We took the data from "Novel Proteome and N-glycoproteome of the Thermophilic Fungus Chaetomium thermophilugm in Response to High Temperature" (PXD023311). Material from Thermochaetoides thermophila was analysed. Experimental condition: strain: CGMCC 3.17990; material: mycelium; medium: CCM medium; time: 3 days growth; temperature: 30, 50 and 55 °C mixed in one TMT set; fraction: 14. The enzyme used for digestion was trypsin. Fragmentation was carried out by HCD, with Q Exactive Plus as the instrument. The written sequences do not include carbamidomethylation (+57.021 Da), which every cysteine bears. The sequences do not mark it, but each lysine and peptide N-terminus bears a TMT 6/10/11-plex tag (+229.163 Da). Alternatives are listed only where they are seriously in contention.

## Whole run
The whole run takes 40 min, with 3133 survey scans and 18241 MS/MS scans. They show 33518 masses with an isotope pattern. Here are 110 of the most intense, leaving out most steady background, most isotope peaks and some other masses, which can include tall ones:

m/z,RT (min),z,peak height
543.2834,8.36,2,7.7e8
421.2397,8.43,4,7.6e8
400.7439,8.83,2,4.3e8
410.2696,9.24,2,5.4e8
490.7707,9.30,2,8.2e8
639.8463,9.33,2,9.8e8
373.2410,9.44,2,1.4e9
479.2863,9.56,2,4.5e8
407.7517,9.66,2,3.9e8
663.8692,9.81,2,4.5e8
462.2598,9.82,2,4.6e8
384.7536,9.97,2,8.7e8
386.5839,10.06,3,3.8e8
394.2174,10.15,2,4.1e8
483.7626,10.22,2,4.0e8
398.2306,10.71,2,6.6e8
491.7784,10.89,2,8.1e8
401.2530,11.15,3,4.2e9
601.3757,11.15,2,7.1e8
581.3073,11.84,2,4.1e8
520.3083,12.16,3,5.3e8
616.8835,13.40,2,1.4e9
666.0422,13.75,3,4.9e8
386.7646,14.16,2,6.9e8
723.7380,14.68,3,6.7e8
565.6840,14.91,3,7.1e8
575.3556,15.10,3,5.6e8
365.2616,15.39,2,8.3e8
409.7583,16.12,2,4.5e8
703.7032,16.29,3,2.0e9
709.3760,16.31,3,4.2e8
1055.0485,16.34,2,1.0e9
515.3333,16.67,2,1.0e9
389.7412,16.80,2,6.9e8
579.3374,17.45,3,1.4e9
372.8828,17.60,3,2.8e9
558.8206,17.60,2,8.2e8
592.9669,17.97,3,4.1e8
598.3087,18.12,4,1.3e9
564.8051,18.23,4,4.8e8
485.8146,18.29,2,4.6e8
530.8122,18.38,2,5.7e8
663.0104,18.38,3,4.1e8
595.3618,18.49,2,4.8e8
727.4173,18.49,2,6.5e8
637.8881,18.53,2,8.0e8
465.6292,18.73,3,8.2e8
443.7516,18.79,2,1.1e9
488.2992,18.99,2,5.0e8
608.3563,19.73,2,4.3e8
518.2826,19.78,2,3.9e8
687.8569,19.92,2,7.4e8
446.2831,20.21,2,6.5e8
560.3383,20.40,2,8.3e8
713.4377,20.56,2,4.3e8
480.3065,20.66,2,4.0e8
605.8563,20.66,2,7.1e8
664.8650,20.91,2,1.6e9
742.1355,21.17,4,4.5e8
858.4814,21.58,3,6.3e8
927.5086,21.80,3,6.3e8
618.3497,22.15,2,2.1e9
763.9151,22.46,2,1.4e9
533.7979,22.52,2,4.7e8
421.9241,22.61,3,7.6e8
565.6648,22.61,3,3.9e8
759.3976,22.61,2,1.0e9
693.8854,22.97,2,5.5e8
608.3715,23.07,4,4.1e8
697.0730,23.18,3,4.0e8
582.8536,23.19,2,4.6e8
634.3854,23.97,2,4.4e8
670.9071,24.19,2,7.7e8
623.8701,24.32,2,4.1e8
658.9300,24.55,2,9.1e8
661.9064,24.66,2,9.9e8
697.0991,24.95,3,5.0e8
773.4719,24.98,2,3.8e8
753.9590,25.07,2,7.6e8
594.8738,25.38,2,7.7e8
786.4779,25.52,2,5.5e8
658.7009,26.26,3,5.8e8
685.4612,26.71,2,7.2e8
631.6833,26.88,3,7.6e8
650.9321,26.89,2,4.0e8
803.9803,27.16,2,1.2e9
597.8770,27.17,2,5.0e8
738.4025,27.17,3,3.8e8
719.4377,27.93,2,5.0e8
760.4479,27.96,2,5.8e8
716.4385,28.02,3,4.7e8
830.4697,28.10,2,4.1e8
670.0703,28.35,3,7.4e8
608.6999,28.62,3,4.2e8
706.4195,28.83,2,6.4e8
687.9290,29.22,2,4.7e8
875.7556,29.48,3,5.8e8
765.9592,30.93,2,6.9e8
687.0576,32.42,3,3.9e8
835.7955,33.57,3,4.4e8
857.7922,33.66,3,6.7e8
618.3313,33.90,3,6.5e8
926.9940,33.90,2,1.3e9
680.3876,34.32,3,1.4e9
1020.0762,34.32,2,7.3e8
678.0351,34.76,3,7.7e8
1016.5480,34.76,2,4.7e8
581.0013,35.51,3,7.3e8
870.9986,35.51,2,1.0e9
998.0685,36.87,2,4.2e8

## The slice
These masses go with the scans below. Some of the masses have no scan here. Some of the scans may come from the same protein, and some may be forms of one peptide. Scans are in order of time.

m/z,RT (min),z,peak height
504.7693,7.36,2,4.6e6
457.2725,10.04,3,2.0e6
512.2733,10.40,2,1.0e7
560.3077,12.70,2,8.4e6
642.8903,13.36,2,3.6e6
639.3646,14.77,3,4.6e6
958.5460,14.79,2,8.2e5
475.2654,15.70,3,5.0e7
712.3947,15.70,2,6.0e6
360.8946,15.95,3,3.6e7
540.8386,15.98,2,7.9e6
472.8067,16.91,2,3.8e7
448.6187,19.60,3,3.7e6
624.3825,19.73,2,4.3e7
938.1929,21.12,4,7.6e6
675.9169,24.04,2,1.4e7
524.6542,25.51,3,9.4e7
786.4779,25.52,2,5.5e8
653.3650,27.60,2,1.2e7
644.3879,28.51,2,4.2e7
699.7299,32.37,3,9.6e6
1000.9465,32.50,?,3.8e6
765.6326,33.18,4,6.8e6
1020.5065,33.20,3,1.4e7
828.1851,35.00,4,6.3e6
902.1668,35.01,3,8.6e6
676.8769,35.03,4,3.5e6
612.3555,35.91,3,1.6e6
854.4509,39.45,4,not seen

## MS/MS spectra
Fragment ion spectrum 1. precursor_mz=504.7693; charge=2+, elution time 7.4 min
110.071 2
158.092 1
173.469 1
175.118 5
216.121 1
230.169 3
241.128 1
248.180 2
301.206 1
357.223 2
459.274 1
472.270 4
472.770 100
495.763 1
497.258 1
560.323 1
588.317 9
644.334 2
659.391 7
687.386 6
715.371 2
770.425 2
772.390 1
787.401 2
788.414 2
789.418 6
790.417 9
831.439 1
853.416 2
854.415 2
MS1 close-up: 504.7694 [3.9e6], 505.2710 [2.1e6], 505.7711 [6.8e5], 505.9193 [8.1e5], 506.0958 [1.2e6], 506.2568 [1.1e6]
Match: ASAEVM[Oxidation]R, probability 90%
Source protein: P-type Na(+) transporter (CTHT_0030720, G0S451, Chaetomium thermophilum)
Peak labels:
175.118,y_1
301.206,b_1
459.274,b_3
588.317,b_4
687.386,b_5
158.092,y_1-NH3
357.223,y_3-CH4SO
644.334,y_6-CH4SO
770.425,b_6-CH4SO
560.323,a_4
659.391,a_5
472.770,parent-CH4SO^2
495.763,parent-H2O^2
230.169,tag ion

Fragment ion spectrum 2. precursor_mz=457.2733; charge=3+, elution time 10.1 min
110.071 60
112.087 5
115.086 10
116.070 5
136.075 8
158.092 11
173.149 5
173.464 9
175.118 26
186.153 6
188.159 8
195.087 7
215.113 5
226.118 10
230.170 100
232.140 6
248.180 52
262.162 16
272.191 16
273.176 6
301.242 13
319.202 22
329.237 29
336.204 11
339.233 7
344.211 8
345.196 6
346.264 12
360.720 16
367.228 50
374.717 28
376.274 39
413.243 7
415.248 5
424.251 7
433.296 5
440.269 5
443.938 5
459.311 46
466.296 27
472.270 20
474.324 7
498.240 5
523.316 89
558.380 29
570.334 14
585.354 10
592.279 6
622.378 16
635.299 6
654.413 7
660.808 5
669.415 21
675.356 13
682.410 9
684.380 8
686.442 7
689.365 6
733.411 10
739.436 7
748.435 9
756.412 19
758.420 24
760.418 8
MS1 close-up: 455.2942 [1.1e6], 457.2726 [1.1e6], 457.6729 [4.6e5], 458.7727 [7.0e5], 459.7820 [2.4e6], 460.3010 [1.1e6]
Match: HVGPQVM[Oxidation]K, probability 98%
Source protein: Uncharacterized protein (CTHT_0040070, G0S8R5, Chaetomium thermophilum)
Peak labels:
376.274,y_1
622.378,y_3
367.228,b_1
466.296,b_2
523.316,b_3
262.162,b_3^2
748.435,b_5
374.717,b_5^2
424.251,b_6^2
459.311,y_2-CH4SO
558.380,y_3-CH4SO
686.442,y_4-CH4SO
733.411,y_4-NH3
415.248,b_6-H2O^2
339.233,a_1
110.071,Imm-H
230.170,tag ion

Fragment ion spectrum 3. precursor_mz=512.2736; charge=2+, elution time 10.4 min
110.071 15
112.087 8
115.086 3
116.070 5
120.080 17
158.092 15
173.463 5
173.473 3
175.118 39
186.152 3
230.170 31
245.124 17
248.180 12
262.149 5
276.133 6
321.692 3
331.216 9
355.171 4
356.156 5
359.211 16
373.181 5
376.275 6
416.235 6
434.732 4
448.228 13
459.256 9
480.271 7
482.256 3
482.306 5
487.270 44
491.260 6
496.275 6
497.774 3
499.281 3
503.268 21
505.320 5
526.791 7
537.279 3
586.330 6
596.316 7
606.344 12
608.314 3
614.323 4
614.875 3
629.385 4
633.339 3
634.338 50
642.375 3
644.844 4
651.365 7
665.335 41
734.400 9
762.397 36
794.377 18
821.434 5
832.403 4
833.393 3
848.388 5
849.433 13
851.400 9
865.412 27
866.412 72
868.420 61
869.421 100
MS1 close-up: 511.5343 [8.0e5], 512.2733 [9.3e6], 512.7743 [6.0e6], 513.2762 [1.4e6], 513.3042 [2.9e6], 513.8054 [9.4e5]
Match: EGAFQSR, probability 99%
Source protein: Peroxisomal membrane protein PEX14 (CTHT_0004920, G0RY02, Chaetomium thermophilum)
Peak labels:
175.118,y_1
262.149,y_2
537.279,y_4
608.314,y_5
665.335,y_6
359.211,b_1
416.235,b_2
487.270,b_3
634.338,b_4
762.397,b_5
849.433,b_6
158.092,y_1-NH3
245.124,y_2-NH3
373.181,y_3-NH3
832.403,b_6-NH3
331.216,a_1
606.344,a_4
734.400,a_5
821.434,a_6
503.268,parent-H2O^2
276.133,internal GAF
112.087,Imm-R-NH3
120.080,Imm-F
230.170,tag ion

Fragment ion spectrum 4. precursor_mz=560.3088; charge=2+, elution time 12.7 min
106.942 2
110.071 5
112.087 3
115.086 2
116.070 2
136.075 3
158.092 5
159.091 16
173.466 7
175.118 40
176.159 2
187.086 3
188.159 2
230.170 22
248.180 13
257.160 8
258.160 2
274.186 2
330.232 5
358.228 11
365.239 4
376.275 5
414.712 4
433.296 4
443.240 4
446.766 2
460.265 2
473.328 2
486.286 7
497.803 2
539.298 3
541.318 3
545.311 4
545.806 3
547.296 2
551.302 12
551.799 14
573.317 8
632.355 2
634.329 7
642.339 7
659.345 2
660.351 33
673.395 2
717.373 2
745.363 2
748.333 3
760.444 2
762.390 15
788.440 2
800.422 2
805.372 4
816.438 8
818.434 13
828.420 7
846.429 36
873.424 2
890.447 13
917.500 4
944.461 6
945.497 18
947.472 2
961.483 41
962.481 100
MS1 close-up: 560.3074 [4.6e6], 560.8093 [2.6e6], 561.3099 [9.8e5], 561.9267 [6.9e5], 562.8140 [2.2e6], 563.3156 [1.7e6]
Match: QQSSWVR, probability 99%
Source protein: Uncharacterized protein (CTHT_0070440, G0SHL3, Chaetomium thermophilum)
Peak labels:
175.118,y_1
274.186,y_2
460.265,y_3
547.296,y_4
634.329,y_5
762.390,y_6
358.228,b_1
486.286,b_2
573.317,b_3
660.351,b_4
846.429,b_5
945.497,b_6
158.092,y_1-NH3
257.160,y_2-NH3
443.240,y_3-NH3
745.363,y_6-NH3
642.339,b_4-H2O
828.420,b_5-H2O
330.232,a_1
632.355,a_4
818.434,a_5
917.500,a_6
551.302,parent-H2O^2
551.799,parent-NH3^2
112.087,Imm-R-NH3
159.091,Imm-W
230.170,tag ion

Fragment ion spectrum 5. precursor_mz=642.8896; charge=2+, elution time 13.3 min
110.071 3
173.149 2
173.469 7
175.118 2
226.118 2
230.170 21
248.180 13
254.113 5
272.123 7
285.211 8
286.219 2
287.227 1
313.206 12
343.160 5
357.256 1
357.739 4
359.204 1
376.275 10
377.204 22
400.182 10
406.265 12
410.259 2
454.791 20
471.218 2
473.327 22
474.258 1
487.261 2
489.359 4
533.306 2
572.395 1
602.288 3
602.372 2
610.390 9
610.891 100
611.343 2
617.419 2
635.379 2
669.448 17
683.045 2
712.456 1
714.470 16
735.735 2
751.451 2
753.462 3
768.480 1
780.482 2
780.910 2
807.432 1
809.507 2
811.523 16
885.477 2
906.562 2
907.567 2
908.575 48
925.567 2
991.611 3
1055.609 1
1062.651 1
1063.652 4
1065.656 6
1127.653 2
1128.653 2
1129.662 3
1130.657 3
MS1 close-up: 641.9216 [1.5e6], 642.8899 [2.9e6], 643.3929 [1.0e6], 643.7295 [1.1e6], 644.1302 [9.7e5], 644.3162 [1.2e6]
Match: M[Oxidation]PPPQIK, probability 99%
Source protein: AP-1 complex subunit gamma (CTHT_0067850, G0SGW9, Chaetomium thermophilum)
Peak labels:
376.275,y_1
489.359,y_2
617.419,y_3
714.470,y_4
357.739,y_4^2
811.523,y_5
406.265,y_5^2
908.575,y_6
454.791,y_6^2
377.204,b_1
474.258,b_2
410.259,b_2-CH4SO
610.891,parent-CH4SO^2
533.306,internal PPPQI
230.170,tag ion

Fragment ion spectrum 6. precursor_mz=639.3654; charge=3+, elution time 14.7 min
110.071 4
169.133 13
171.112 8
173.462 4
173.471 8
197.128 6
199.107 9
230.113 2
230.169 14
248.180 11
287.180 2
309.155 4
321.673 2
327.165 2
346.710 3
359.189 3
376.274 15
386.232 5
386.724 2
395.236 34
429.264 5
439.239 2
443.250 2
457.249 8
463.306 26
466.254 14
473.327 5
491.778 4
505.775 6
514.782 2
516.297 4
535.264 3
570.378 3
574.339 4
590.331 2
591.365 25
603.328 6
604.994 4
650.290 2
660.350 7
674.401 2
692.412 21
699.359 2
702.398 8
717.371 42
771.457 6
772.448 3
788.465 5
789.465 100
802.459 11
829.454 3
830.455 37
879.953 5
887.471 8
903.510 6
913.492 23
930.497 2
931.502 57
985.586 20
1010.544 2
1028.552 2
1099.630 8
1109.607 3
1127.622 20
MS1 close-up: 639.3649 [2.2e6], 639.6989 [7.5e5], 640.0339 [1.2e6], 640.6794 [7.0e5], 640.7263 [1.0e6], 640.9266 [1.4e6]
Match: AQSSGGLTPVPTQSK, probability 99%
Source protein: P-type Na(+) transporter (CTHT_0030720, G0S451, Chaetomium thermophilum)
Peak labels:
376.274,y_1
463.306,y_2
591.365,y_3
692.412,y_4
346.710,y_4^2
789.465,y_5
395.236,y_5^2
985.586,y_7
429.264,b_2
516.297,b_3
603.328,b_4
660.350,b_5
717.371,b_6
830.455,b_7
931.502,b_8
1028.552,b_9
1127.622,b_10
574.339,y_3-NH3
287.180,y_3-H2O^2
674.401,y_4-H2O
771.457,y_5-H2O
386.232,y_5-H2O^2
386.724,y_5-NH3^2
699.359,b_6-H2O
913.492,b_8-H2O
1010.544,b_9-H2O
1109.607,b_10-H2O
802.459,a_7
903.510,a_8
1099.630,a_10
169.133,internal PV-CO
171.112,internal GL
197.128,internal PV
199.107,internal TP
230.113,internal TQ
309.155,internal PTQ-H2O
327.165,internal PTQ
230.169,tag ion

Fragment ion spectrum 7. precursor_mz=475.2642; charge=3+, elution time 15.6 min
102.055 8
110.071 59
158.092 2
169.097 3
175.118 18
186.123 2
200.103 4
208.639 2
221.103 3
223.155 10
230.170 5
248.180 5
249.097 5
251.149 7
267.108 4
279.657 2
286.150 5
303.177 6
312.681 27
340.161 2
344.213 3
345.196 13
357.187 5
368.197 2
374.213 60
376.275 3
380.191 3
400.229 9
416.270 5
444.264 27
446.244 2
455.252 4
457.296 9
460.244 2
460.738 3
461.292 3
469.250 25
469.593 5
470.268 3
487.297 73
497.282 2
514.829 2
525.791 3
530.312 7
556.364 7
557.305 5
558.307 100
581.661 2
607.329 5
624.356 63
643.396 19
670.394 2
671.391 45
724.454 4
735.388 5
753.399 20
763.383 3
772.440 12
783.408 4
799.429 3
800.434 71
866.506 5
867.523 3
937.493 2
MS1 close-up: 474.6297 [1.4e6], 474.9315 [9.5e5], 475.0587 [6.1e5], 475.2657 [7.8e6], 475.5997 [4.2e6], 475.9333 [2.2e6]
Match: DVNLEHIAQR, probability 99%
Source protein: AAA+ ATPase domain-containing protein (CTHT_0001590, G0RZ38, Chaetomium thermophilum)
Peak labels:
175.118,y_1
303.177,y_2
374.213,y_3
487.297,y_4
624.356,y_5
312.681,y_5^2
753.399,y_6
345.196,b_1
444.264,b_2
558.307,b_3
671.391,b_4
800.434,b_5
937.493,b_6
469.250,b_6^2
525.791,b_7^2
158.092,y_1-NH3
286.150,y_2-NH3
357.187,y_3-NH3
470.268,y_4-NH3
607.329,y_5-NH3
735.388,y_6-H2O
368.197,y_6-H2O^2
783.408,b_5-NH3
460.244,b_6-H2O^2
460.738,b_6-NH3^2
416.270,a_2
530.312,a_3
643.396,a_4
772.440,a_5
469.593,parent-NH3^3
200.103,internal AQ
223.155,internal HI-CO
249.097,internal EH-H2O
251.149,internal HI
267.108,internal EH
380.191,internal LEH
102.055,Imm-E
110.071,Imm-H
230.170,tag ion

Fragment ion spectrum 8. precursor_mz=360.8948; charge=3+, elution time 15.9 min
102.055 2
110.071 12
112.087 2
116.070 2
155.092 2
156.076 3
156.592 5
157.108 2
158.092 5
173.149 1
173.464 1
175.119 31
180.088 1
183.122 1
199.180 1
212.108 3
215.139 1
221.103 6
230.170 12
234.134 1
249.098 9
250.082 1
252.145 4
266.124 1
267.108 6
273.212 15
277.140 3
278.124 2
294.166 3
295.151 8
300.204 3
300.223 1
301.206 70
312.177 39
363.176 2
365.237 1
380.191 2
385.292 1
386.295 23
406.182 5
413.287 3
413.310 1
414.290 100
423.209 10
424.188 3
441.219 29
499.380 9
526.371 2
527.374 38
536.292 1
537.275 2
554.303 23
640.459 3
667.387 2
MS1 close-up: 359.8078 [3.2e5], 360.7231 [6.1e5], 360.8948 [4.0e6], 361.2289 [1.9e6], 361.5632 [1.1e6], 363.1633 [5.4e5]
Match: ALLLEHR, probability 99%
Source protein: AAA+ ATPase domain-containing protein (CTHT_0001590, G0RZ38, Chaetomium thermophilum)
Peak labels:
175.119,y_1
312.177,y_2
156.592,y_2^2
441.219,y_3
554.303,y_4
667.387,y_5
301.206,b_1
414.290,b_2
527.374,b_3
640.459,b_4
157.108,y_1-H2O
158.092,y_1-NH3
294.166,y_2-H2O
295.151,y_2-NH3
423.209,y_3-H2O
212.108,y_3-H2O^2
536.292,y_4-H2O
537.275,y_4-NH3
273.212,a_1
386.295,a_2
499.380,a_3
249.098,internal EH-H2O
267.108,internal EH
380.191,internal LEH
102.055,Imm-E
110.071,Imm-H
112.087,Imm-R-NH3
230.170,tag ion

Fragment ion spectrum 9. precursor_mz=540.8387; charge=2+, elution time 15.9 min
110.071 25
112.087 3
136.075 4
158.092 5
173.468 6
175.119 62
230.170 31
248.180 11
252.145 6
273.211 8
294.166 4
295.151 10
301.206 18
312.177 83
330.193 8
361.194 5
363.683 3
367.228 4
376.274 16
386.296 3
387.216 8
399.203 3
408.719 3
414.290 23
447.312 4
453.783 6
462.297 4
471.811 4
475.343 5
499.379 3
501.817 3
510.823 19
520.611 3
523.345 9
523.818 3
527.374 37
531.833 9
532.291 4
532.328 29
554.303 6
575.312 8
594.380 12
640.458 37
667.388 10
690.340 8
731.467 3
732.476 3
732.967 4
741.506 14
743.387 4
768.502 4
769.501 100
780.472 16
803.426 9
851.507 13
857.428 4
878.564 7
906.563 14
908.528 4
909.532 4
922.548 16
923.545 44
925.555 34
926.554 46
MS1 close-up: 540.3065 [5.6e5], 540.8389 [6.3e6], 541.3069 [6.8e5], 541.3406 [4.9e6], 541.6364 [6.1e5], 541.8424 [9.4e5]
Same neutral mass as scan 8, at another charge and at about the same time. The peaks in common include that scan's b_1, b_2, b_3, b_4, y_1, y_2, y_4 and y_5.
Match: ALLLEHR, probability 99%
Source protein: AAA+ ATPase domain-containing protein (CTHT_0001590, G0RZ38, Chaetomium thermophilum)
Peak labels:
175.119,y_1
312.177,y_2
554.303,y_4
667.388,y_5
780.472,y_6
301.206,b_1
414.290,b_2
527.374,b_3
640.458,b_4
769.501,b_5
906.563,b_6
453.783,b_6^2
158.092,y_1-NH3
294.166,y_2-H2O
295.151,y_2-NH3
273.211,a_1
386.296,a_2
499.379,a_3
741.506,a_5
878.564,a_6
531.833,parent-H2O^2
532.328,parent-NH3^2
110.071,Imm-H
112.087,Imm-R-NH3
230.170,tag ion

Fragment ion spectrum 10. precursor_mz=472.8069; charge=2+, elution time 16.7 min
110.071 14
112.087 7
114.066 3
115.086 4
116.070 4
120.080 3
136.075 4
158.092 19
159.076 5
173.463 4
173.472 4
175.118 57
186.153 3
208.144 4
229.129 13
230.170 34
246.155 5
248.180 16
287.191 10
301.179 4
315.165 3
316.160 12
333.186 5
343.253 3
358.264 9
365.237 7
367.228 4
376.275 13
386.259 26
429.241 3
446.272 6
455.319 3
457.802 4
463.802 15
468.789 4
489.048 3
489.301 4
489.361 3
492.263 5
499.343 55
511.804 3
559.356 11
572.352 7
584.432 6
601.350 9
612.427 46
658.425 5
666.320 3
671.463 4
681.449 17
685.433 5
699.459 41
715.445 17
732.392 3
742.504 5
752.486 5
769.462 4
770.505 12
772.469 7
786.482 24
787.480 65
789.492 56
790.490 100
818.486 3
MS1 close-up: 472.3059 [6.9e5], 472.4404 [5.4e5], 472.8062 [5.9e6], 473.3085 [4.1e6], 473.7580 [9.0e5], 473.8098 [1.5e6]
Match: GVLLSAR, probability 99%
Source protein: Peroxisomal membrane protein PEX14 (CTHT_0004920, G0RY02, Chaetomium thermophilum)
Peak labels:
175.118,y_1
246.155,y_2
333.186,y_3
446.272,y_4
559.356,y_5
658.425,y_6
287.191,b_1
386.259,b_2
499.343,b_3
612.427,b_4
699.459,b_5
158.092,y_1-NH3
229.129,y_2-NH3
316.160,y_3-NH3
429.241,y_4-NH3
681.449,b_5-H2O
752.486,b_6-H2O
358.264,a_2
584.432,a_4
671.463,a_5
463.802,parent-H2O^2
159.076,internal SA
112.087,Imm-R-NH3
230.170,tag ion

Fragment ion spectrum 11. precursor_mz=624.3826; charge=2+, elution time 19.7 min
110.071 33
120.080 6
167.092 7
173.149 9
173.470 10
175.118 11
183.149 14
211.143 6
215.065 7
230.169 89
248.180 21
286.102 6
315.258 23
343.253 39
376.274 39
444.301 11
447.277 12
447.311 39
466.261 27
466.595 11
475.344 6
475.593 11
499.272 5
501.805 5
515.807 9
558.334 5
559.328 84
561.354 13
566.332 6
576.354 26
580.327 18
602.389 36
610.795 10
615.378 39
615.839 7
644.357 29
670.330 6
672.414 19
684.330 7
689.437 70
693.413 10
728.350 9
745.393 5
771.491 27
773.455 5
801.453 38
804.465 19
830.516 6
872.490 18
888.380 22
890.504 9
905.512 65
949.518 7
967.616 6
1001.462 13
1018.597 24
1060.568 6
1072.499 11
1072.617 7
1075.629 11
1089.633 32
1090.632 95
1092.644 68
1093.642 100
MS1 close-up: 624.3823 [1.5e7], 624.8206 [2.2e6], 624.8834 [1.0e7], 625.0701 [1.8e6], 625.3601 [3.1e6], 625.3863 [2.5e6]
Match: LTDIEAK, probability 99%
Source protein: AAA+ ATPase domain-containing protein (CTHT_0001590, G0RZ38, Chaetomium thermophilum)
Peak labels:
376.274,y_1
447.311,y_2
576.354,y_3
689.437,y_4
804.465,y_5
905.512,y_6
343.253,b_1
444.301,b_2
559.328,b_3
672.414,b_4
801.453,b_5
872.490,b_6
315.258,a_1
773.455,a_5
615.378,parent-H2O^2
230.169,tag ion

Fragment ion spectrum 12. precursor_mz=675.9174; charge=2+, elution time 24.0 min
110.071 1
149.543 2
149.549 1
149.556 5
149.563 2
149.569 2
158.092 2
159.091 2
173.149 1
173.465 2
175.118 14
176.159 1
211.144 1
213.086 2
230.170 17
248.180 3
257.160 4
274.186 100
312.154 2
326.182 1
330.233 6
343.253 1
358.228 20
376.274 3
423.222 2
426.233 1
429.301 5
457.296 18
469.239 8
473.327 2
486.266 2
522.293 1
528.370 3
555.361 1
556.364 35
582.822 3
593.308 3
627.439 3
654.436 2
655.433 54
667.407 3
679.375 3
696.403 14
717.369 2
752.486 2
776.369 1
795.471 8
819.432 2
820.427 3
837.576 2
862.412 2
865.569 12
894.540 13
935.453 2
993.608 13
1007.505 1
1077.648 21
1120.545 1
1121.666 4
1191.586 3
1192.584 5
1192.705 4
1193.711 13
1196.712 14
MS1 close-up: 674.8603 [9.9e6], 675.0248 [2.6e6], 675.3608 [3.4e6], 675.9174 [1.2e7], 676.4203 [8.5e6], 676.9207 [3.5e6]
Match: QVVVPLPDVR, probability 99%
Source protein: AAA+ ATPase domain-containing protein (CTHT_0001590, G0RZ38, Chaetomium thermophilum)
Peak labels:
175.118,y_1
274.186,y_2
486.266,y_4
696.403,y_6
795.471,y_7
894.540,y_8
993.608,y_9
358.228,b_1
457.296,b_2
556.364,b_3
655.433,b_4
752.486,b_5
865.569,b_6
1077.648,b_8
158.092,y_1-NH3
257.160,y_2-NH3
469.239,y_4-NH3
679.375,y_6-NH3
330.233,a_1
429.301,a_2
528.370,a_3
627.439,a_4
837.576,a_6
667.407,parent-NH3^2
211.144,internal PL
213.086,internal PD
312.154,internal PDV
423.222,internal PLPD
522.293,internal PLPDV
230.170,tag ion

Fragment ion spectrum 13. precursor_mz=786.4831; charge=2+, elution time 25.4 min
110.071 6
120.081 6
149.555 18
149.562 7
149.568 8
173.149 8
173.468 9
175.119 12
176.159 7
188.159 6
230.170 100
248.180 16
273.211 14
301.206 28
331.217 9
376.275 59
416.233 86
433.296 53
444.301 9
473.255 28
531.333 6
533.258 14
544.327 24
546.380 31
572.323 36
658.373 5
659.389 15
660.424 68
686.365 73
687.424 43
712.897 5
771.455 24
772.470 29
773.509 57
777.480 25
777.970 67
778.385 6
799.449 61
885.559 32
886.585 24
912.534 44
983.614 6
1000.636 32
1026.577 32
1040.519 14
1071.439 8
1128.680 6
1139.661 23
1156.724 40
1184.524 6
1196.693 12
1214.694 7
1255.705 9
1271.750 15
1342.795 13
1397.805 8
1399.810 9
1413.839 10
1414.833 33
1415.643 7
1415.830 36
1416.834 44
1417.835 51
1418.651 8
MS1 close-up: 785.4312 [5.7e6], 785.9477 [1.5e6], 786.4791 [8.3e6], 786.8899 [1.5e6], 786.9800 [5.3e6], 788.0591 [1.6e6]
Match: ADGVNIINLGK, probability 90%
Source protein: Small ribosomal subunit protein uS2 (RPS0, G0RYF9, Chaetomium thermophilum)
Peak labels:
376.275,y_1
433.296,y_2
546.380,y_3
660.424,y_4
773.509,y_5
886.585,y_6
1000.636,y_7
1156.724,y_9
1271.750,y_10
301.206,b_1
416.233,b_2
473.255,b_3
572.323,b_4
686.365,b_5
799.449,b_6
912.534,b_7
1026.577,b_8
1139.661,b_9
983.614,y_7-NH3
273.211,a_1
544.327,a_4
658.373,a_5
771.455,a_6
777.480,parent-H2O^2
777.970,parent-NH3^2
230.170,tag ion

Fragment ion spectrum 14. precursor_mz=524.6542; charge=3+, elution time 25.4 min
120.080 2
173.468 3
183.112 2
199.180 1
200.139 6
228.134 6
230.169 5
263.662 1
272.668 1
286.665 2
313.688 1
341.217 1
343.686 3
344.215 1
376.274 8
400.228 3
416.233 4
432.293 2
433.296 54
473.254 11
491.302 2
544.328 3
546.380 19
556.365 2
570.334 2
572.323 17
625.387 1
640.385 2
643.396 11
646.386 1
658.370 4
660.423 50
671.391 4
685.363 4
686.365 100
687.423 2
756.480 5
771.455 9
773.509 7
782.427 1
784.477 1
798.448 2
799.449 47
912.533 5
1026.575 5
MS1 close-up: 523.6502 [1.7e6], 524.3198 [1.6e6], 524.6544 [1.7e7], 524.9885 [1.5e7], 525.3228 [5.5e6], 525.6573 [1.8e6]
Same neutral mass as scan 13, at another charge and at about the same time. The peaks in common include that scan's b_6, b_7, b_8, y_1, y_2, y_3, y_4 and y_5.
Match: ADGVNIINLGK, probability 99%
Source protein: Small ribosomal subunit protein uS2 (RPS0, G0RYF9, Chaetomium thermophilum)
Peak labels:
376.274,y_1
433.296,y_2
546.380,y_3
660.423,y_4
773.509,y_5
416.233,b_2
473.254,b_3
572.323,b_4
686.365,b_5
799.449,b_6
912.533,b_7
1026.575,b_8
643.396,y_4-NH3
756.480,y_5-NH3
782.427,b_6-NH3
544.328,a_4
658.370,a_5
771.455,a_6
200.139,internal NI-CO
228.134,internal NI
341.217,internal NII
230.169,tag ion

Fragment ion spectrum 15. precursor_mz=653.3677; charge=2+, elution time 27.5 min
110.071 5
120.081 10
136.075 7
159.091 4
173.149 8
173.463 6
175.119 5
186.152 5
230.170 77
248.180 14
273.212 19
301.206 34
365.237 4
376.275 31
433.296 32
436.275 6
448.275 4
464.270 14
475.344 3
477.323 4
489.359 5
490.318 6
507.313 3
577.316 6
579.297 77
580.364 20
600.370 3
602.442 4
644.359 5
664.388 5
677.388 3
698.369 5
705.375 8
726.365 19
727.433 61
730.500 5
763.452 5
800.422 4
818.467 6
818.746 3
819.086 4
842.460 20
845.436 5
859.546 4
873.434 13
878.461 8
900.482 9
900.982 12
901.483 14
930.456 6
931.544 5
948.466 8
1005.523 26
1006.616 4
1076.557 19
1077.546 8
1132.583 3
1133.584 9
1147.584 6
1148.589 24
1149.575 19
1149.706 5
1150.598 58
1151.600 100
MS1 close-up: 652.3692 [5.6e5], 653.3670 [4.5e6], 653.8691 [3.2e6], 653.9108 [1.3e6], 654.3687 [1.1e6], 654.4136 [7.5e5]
Match: AYDFFGK, probability 90%
Source protein: P-type Na(+) transporter (CTHT_0030720, G0S451, Chaetomium thermophilum)
Peak labels:
376.275,y_1
433.296,y_2
580.364,y_3
727.433,y_4
842.460,y_5
1005.523,y_6
301.206,b_1
464.270,b_2
579.297,b_3
726.365,b_4
873.434,b_5
930.456,b_6
273.212,a_1
436.275,a_2
698.369,a_4
845.436,a_5
644.359,parent-H2O^2
120.081,Imm-F
136.075,Imm-Y
230.170,tag ion

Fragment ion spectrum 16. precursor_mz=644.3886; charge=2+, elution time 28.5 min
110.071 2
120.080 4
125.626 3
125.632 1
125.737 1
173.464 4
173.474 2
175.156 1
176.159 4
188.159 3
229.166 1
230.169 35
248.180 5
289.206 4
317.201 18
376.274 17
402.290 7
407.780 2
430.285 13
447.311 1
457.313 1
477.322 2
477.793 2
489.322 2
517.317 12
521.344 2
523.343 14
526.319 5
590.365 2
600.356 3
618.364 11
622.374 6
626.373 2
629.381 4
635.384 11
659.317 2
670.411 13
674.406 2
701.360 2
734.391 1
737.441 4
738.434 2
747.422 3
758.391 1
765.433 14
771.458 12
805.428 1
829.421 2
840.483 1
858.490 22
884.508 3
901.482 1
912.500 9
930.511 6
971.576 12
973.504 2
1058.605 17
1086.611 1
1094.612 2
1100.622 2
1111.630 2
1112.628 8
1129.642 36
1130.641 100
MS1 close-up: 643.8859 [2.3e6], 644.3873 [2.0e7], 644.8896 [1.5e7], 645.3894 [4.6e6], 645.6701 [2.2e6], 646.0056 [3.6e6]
Match: SLSTFFK, probability 99%
Source protein: Uncharacterized protein (CTHT_0070440, G0SHL3, Chaetomium thermophilum)
Peak labels:
376.274,y_1
523.343,y_2
670.411,y_3
771.458,y_4
858.490,y_5
971.576,y_6
317.201,b_1
430.285,b_2
517.317,b_3
618.364,b_4
765.433,b_5
912.500,b_6
840.483,y_5-H2O
600.356,b_4-H2O
747.422,b_5-H2O
289.206,a_1
402.290,a_2
489.322,a_3
737.441,a_5
884.508,a_6
635.384,parent-H2O^2
120.080,Imm-F
230.169,tag ion

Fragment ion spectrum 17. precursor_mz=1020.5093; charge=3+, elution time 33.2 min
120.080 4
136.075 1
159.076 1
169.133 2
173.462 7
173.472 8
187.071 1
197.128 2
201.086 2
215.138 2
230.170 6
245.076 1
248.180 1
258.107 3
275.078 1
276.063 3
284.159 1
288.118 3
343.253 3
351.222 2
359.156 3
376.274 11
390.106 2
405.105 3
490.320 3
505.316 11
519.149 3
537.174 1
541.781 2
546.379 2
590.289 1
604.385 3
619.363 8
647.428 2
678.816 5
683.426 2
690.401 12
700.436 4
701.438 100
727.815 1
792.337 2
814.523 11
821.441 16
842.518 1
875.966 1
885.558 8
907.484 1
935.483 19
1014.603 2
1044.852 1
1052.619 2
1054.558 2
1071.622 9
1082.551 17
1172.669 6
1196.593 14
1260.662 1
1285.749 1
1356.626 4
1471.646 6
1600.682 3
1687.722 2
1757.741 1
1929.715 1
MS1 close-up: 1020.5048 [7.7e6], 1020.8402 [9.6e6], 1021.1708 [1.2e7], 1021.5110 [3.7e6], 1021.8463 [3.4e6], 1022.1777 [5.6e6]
Match: LFEAMNFNCDESSLTGEAIPVEK, probability 99%
Source protein: P-type Na(+) transporter (CTHT_0030720, G0S451, Chaetomium thermophilum)
Peak labels:
376.274,y_1
505.316,y_2
604.385,y_3
701.438,y_4
351.222,y_4^2
814.523,y_5
885.558,y_6
1014.603,y_7
1071.622,y_8
1172.669,y_9
1285.749,y_10
343.253,b_1
490.320,b_2
619.363,b_3
690.401,b_4
821.441,b_5
935.483,b_6
1082.551,b_7
1196.593,b_8
1356.626,b_9
1471.646,b_10
1600.682,b_11
1687.722,b_12
683.426,y_4-H2O
1757.741,b_13-NH3
907.484,a_6
1054.558,a_7
159.076,internal TG
169.133,internal PV-CO
187.071,internal GE
197.128,internal PV
201.086,internal EA
215.138,internal LT
245.076,internal DE
258.107,internal GEA
275.078,internal NC
276.063,internal CD
288.118,internal TGE
359.156,internal TGEA
390.106,internal NCD
405.105,internal CDE
519.149,internal NCDE
537.174,internal FNCD
120.080,Imm-F
230.170,tag ion

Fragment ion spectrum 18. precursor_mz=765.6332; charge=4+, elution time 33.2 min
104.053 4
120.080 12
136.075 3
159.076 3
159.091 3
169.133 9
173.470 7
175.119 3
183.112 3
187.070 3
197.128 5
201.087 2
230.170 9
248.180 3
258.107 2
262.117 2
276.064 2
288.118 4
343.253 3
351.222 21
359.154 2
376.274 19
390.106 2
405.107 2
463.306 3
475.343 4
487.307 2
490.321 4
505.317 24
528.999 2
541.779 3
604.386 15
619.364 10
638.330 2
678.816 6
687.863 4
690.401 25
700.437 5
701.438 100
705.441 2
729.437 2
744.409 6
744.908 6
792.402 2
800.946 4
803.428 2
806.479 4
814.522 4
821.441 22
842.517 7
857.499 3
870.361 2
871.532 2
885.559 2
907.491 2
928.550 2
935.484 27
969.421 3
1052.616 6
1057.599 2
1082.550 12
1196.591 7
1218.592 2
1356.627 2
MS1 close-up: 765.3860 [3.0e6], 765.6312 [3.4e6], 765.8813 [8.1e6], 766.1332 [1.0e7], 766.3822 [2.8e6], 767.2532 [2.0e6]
Same neutral mass as scan 17, at another charge and at about the same time. Shared peaks include scan 17's b_9, y_1, y_2, y_3, y_4, y_4^2, y_5 and y_6.
Match: LFEAMNFNCDESSLTGEAIPVEK, probability 99%
Source protein: P-type Na(+) transporter (CTHT_0030720, G0S451, Chaetomium thermophilum)
Peak labels:
376.274,y_1
505.317,y_2
604.386,y_3
701.438,y_4
351.222,y_4^2
814.522,y_5
885.559,y_6
343.253,b_1
490.321,b_2
619.364,b_3
690.401,b_4
821.441,b_5
935.484,b_6
1082.550,b_7
1196.591,b_8
1356.627,b_9
487.307,y_2-H2O
803.428,b_5-H2O
907.491,a_6
159.076,internal TG
169.133,internal PV-CO
187.070,internal GE
197.128,internal PV
201.087,internal EA
258.107,internal GEA
262.117,internal NF
276.064,internal CD
288.118,internal TGE
359.154,internal TGEA
390.106,internal NCD
405.107,internal CDE
104.053,Imm-M
120.080,Imm-F
230.170,tag ion

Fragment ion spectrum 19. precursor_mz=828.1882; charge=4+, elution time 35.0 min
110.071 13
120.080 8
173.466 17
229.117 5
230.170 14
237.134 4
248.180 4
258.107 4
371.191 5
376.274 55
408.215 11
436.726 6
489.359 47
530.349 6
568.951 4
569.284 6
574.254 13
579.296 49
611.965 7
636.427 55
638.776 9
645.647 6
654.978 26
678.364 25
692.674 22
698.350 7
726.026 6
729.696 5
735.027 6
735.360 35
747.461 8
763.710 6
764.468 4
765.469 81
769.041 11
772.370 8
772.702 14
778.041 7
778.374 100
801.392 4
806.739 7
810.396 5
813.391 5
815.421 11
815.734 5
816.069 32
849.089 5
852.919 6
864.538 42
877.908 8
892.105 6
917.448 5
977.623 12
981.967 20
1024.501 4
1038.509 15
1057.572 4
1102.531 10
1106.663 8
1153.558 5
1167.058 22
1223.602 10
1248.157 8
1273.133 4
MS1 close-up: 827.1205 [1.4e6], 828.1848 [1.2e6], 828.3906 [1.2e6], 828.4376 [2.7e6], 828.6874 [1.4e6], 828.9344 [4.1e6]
Match: FSDVHGCDEAKEELQELVEFLK, probability 99%
Source protein: AAA+ ATPase domain-containing protein (CTHT_0001590, G0RZ38, Chaetomium thermophilum)
Peak labels:
376.274,y_1
489.359,y_2
636.427,y_3
765.469,y_4
864.538,y_5
977.623,y_6
1106.663,y_7
1248.157,y_17^2
579.296,b_3
678.364,b_4
815.421,b_5
408.215,b_5^2
436.726,b_6^2
574.254,b_8^2
638.776,b_9^2
852.919,b_11^2
568.951,b_11^3
917.448,b_12^2
611.965,b_12^3
981.967,b_13^2
654.978,b_13^3
1038.509,b_14^2
692.674,b_14^3
1102.531,b_15^2
735.360,b_15^3
1167.058,b_16^2
778.374,b_16^3
1223.602,b_17^2
816.069,b_17^3
1273.133,b_18^2
849.089,b_18^3
892.105,b_19^3
747.461,y_4-H2O
229.117,internal VE
237.134,internal VH
258.107,internal QE
371.191,internal ELQ
110.071,Imm-H
120.080,Imm-F
230.170,tag ion
569.284,b_11^3+i

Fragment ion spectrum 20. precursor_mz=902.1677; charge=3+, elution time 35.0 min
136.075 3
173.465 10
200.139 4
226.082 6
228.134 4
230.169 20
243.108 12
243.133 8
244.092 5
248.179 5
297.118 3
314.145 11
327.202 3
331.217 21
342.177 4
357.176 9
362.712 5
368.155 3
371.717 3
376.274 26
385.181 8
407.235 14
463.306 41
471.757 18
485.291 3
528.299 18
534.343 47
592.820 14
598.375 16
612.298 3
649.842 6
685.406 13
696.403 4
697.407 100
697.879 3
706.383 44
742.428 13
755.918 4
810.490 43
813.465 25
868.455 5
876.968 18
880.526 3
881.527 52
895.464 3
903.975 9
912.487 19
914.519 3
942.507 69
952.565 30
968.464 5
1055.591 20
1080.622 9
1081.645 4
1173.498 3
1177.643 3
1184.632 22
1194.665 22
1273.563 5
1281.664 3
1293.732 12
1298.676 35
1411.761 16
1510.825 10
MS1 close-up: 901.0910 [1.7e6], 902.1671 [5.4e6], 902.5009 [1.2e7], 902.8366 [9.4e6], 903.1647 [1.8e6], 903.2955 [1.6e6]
Match: TPGLSGAELENIVNQAAIYASK, probability 99%
Source protein: AAA+ ATPase domain-containing protein (CTHT_0001590, G0RZ38, Chaetomium thermophilum)
Peak labels:
376.274,y_1
463.306,y_2
534.343,y_3
697.407,y_4
810.490,y_5
881.527,y_6
952.565,y_7
1080.622,y_8
1194.665,y_9
1293.732,y_10
331.217,b_1
485.291,b_3
598.375,b_4
685.406,b_5
742.428,b_6
813.465,b_7
942.507,b_8
1055.591,b_9
1184.632,b_10
1298.676,b_11
1411.761,b_12
1510.825,b_13
1177.643,y_9-NH3
914.519,a_8
200.139,internal NI-CO
226.082,internal EN-H2O
228.134,internal NI
243.108,internal NQ
243.133,internal EL
244.092,internal EN
314.145,internal NQA
327.202,internal NIV
342.177,internal VNQ
357.176,internal LEN
385.181,internal NQAA
136.075,Imm-Y
230.169,tag ion

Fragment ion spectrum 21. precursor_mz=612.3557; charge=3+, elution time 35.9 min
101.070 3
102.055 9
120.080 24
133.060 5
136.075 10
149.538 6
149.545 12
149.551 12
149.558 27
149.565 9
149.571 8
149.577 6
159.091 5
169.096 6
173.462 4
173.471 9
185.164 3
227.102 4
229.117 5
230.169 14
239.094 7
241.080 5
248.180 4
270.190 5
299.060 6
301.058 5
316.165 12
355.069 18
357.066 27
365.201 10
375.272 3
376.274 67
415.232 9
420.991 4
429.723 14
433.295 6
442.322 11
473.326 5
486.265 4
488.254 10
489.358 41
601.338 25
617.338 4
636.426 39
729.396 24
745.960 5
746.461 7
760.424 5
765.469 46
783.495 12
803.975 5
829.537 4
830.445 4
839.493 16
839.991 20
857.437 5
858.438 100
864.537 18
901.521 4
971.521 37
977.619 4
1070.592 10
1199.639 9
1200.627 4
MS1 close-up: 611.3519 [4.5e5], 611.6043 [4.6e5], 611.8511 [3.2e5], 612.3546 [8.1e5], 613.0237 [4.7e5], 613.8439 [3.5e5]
Relative to scan 19, this peptide measures about 1474.68 Da lighter. Recurring here: that scan's y_1, y_2, y_3, y_4, y_5 and y_6.
Match: EELQELVEFLK, probability 99%
Source protein: AAA+ ATPase domain-containing protein (CTHT_0001590, G0RZ38, Chaetomium thermophilum)
Peak labels:
376.274,y_1
489.358,y_2
636.426,y_3
765.469,y_4
864.537,y_5
977.619,y_6
488.254,b_2
601.338,b_3
729.396,b_4
858.438,b_5
971.521,b_6
1070.592,b_7
1199.639,b_8
830.445,a_5
229.117,internal VE
101.070,Imm-Q
102.055,Imm-E
120.080,Imm-F
230.169,tag ion

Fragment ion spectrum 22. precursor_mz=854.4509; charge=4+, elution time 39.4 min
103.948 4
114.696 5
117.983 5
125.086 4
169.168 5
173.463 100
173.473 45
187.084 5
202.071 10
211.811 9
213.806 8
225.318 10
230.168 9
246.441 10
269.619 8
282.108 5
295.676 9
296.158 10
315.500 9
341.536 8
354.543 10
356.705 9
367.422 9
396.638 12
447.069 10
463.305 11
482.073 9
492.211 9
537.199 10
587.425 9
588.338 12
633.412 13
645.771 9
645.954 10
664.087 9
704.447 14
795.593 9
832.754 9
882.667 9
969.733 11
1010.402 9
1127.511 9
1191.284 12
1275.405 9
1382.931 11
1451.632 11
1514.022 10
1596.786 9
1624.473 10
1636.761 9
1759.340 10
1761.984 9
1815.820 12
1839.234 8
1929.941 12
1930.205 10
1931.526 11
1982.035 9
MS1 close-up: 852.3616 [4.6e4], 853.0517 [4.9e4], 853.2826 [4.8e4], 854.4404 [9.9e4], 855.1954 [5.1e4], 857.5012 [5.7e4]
Match: not identified

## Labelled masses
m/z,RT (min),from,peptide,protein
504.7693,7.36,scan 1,ASAEVM[Oxidation]R,P-type Na(+) transporter (G0S451)
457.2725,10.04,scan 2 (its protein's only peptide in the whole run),HVGPQVM[Oxidation]K,Uncharacterized protein (G0S8R5) (rests on one peptide)
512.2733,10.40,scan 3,EGAFQSR,Peroxisomal membrane protein PEX14 (G0RY02)
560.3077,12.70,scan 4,QQSSWVR,Uncharacterized protein (G0SHL3)
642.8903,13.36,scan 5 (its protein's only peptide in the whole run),M[Oxidation]PPPQIK,AP-1 complex subunit gamma (G0SGW9) (rests on one peptide)
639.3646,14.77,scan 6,AQSSGGLTPVPTQSK,P-type Na(+) transporter (G0S451)
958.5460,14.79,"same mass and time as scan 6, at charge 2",AQSSGGLTPVPTQSK,P-type Na(+) transporter (G0S451)
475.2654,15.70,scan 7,DVNLEHIAQR,AAA+ ATPase domain-containing protein (G0RZ38)
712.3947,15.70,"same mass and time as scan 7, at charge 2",DVNLEHIAQR,AAA+ ATPase domain-containing protein (G0RZ38)
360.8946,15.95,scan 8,ALLLEHR,AAA+ ATPase domain-containing protein (G0RZ38)
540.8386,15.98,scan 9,ALLLEHR,AAA+ ATPase domain-containing protein (G0RZ38)
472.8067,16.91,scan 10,GVLLSAR,Peroxisomal membrane protein PEX14 (G0RY02)
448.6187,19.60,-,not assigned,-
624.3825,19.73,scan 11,LTDIEAK,AAA+ ATPase domain-containing protein (G0RZ38)
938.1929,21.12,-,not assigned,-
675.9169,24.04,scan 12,QVVVPLPDVR,AAA+ ATPase domain-containing protein (G0RZ38)
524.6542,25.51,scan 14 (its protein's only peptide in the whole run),ADGVNIINLGK,RPS0 (rests on one peptide)
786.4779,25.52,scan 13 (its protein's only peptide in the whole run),ADGVNIINLGK,RPS0 (rests on one peptide)
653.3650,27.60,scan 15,AYDFFGK,P-type Na(+) transporter (G0S451)
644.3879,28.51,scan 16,SLSTFFK,Uncharacterized protein (G0SHL3)
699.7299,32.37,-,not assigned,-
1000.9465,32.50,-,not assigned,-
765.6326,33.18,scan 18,LFEAMNFNCDESSLTGEAIPVEK,P-type Na(+) transporter (G0S451)
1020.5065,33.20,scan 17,LFEAMNFNCDESSLTGEAIPVEK,P-type Na(+) transporter (G0S451)
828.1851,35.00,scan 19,FSDVHGCDEAKEELQELVEFLK,AAA+ ATPase domain-containing protein (G0RZ38)
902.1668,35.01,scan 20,TPGLSGAELENIVNQAAIYASK,AAA+ ATPase domain-containing protein (G0RZ38)
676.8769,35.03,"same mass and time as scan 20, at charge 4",TPGLSGAELENIVNQAAIYASK,AAA+ ATPase domain-containing protein (G0RZ38)
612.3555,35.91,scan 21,EELQELVEFLK,AAA+ ATPase domain-containing protein (G0RZ38)
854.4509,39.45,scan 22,not assigned,-

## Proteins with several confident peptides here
- Scans 1, 6, 15, 17 and 18: 4 peptides of P-type Na(+) transporter (CTHT_0030720, G0S451, Chaetomium thermophilum). These scans cover residues 158-180, 270-276, 895-901 and 1122-1136 of its 1158 residues.
- Scans 3 and 10: 2 peptides of Peroxisomal membrane protein PEX14 (CTHT_0004920, G0RY02, Chaetomium thermophilum). These scans cover residues 55-61 and 397-403 of its 415 residues.
- Scans 4 and 16: 2 peptides of Uncharacterized protein (CTHT_0070440, G0SHL3, Chaetomium thermophilum). These scans cover residues 368-374 and 460-466 of its 497 residues.
- Scans 7, 8, 9, 11, 12, 19, 20 and 21: 7 peptides of AAA+ ATPase domain-containing protein (CTHT_0001590, G0RZ38, Chaetomium thermophilum). These scans cover residues 343-349, 357-378, 519-528, 546-577 and 754-760 of its 865 residues.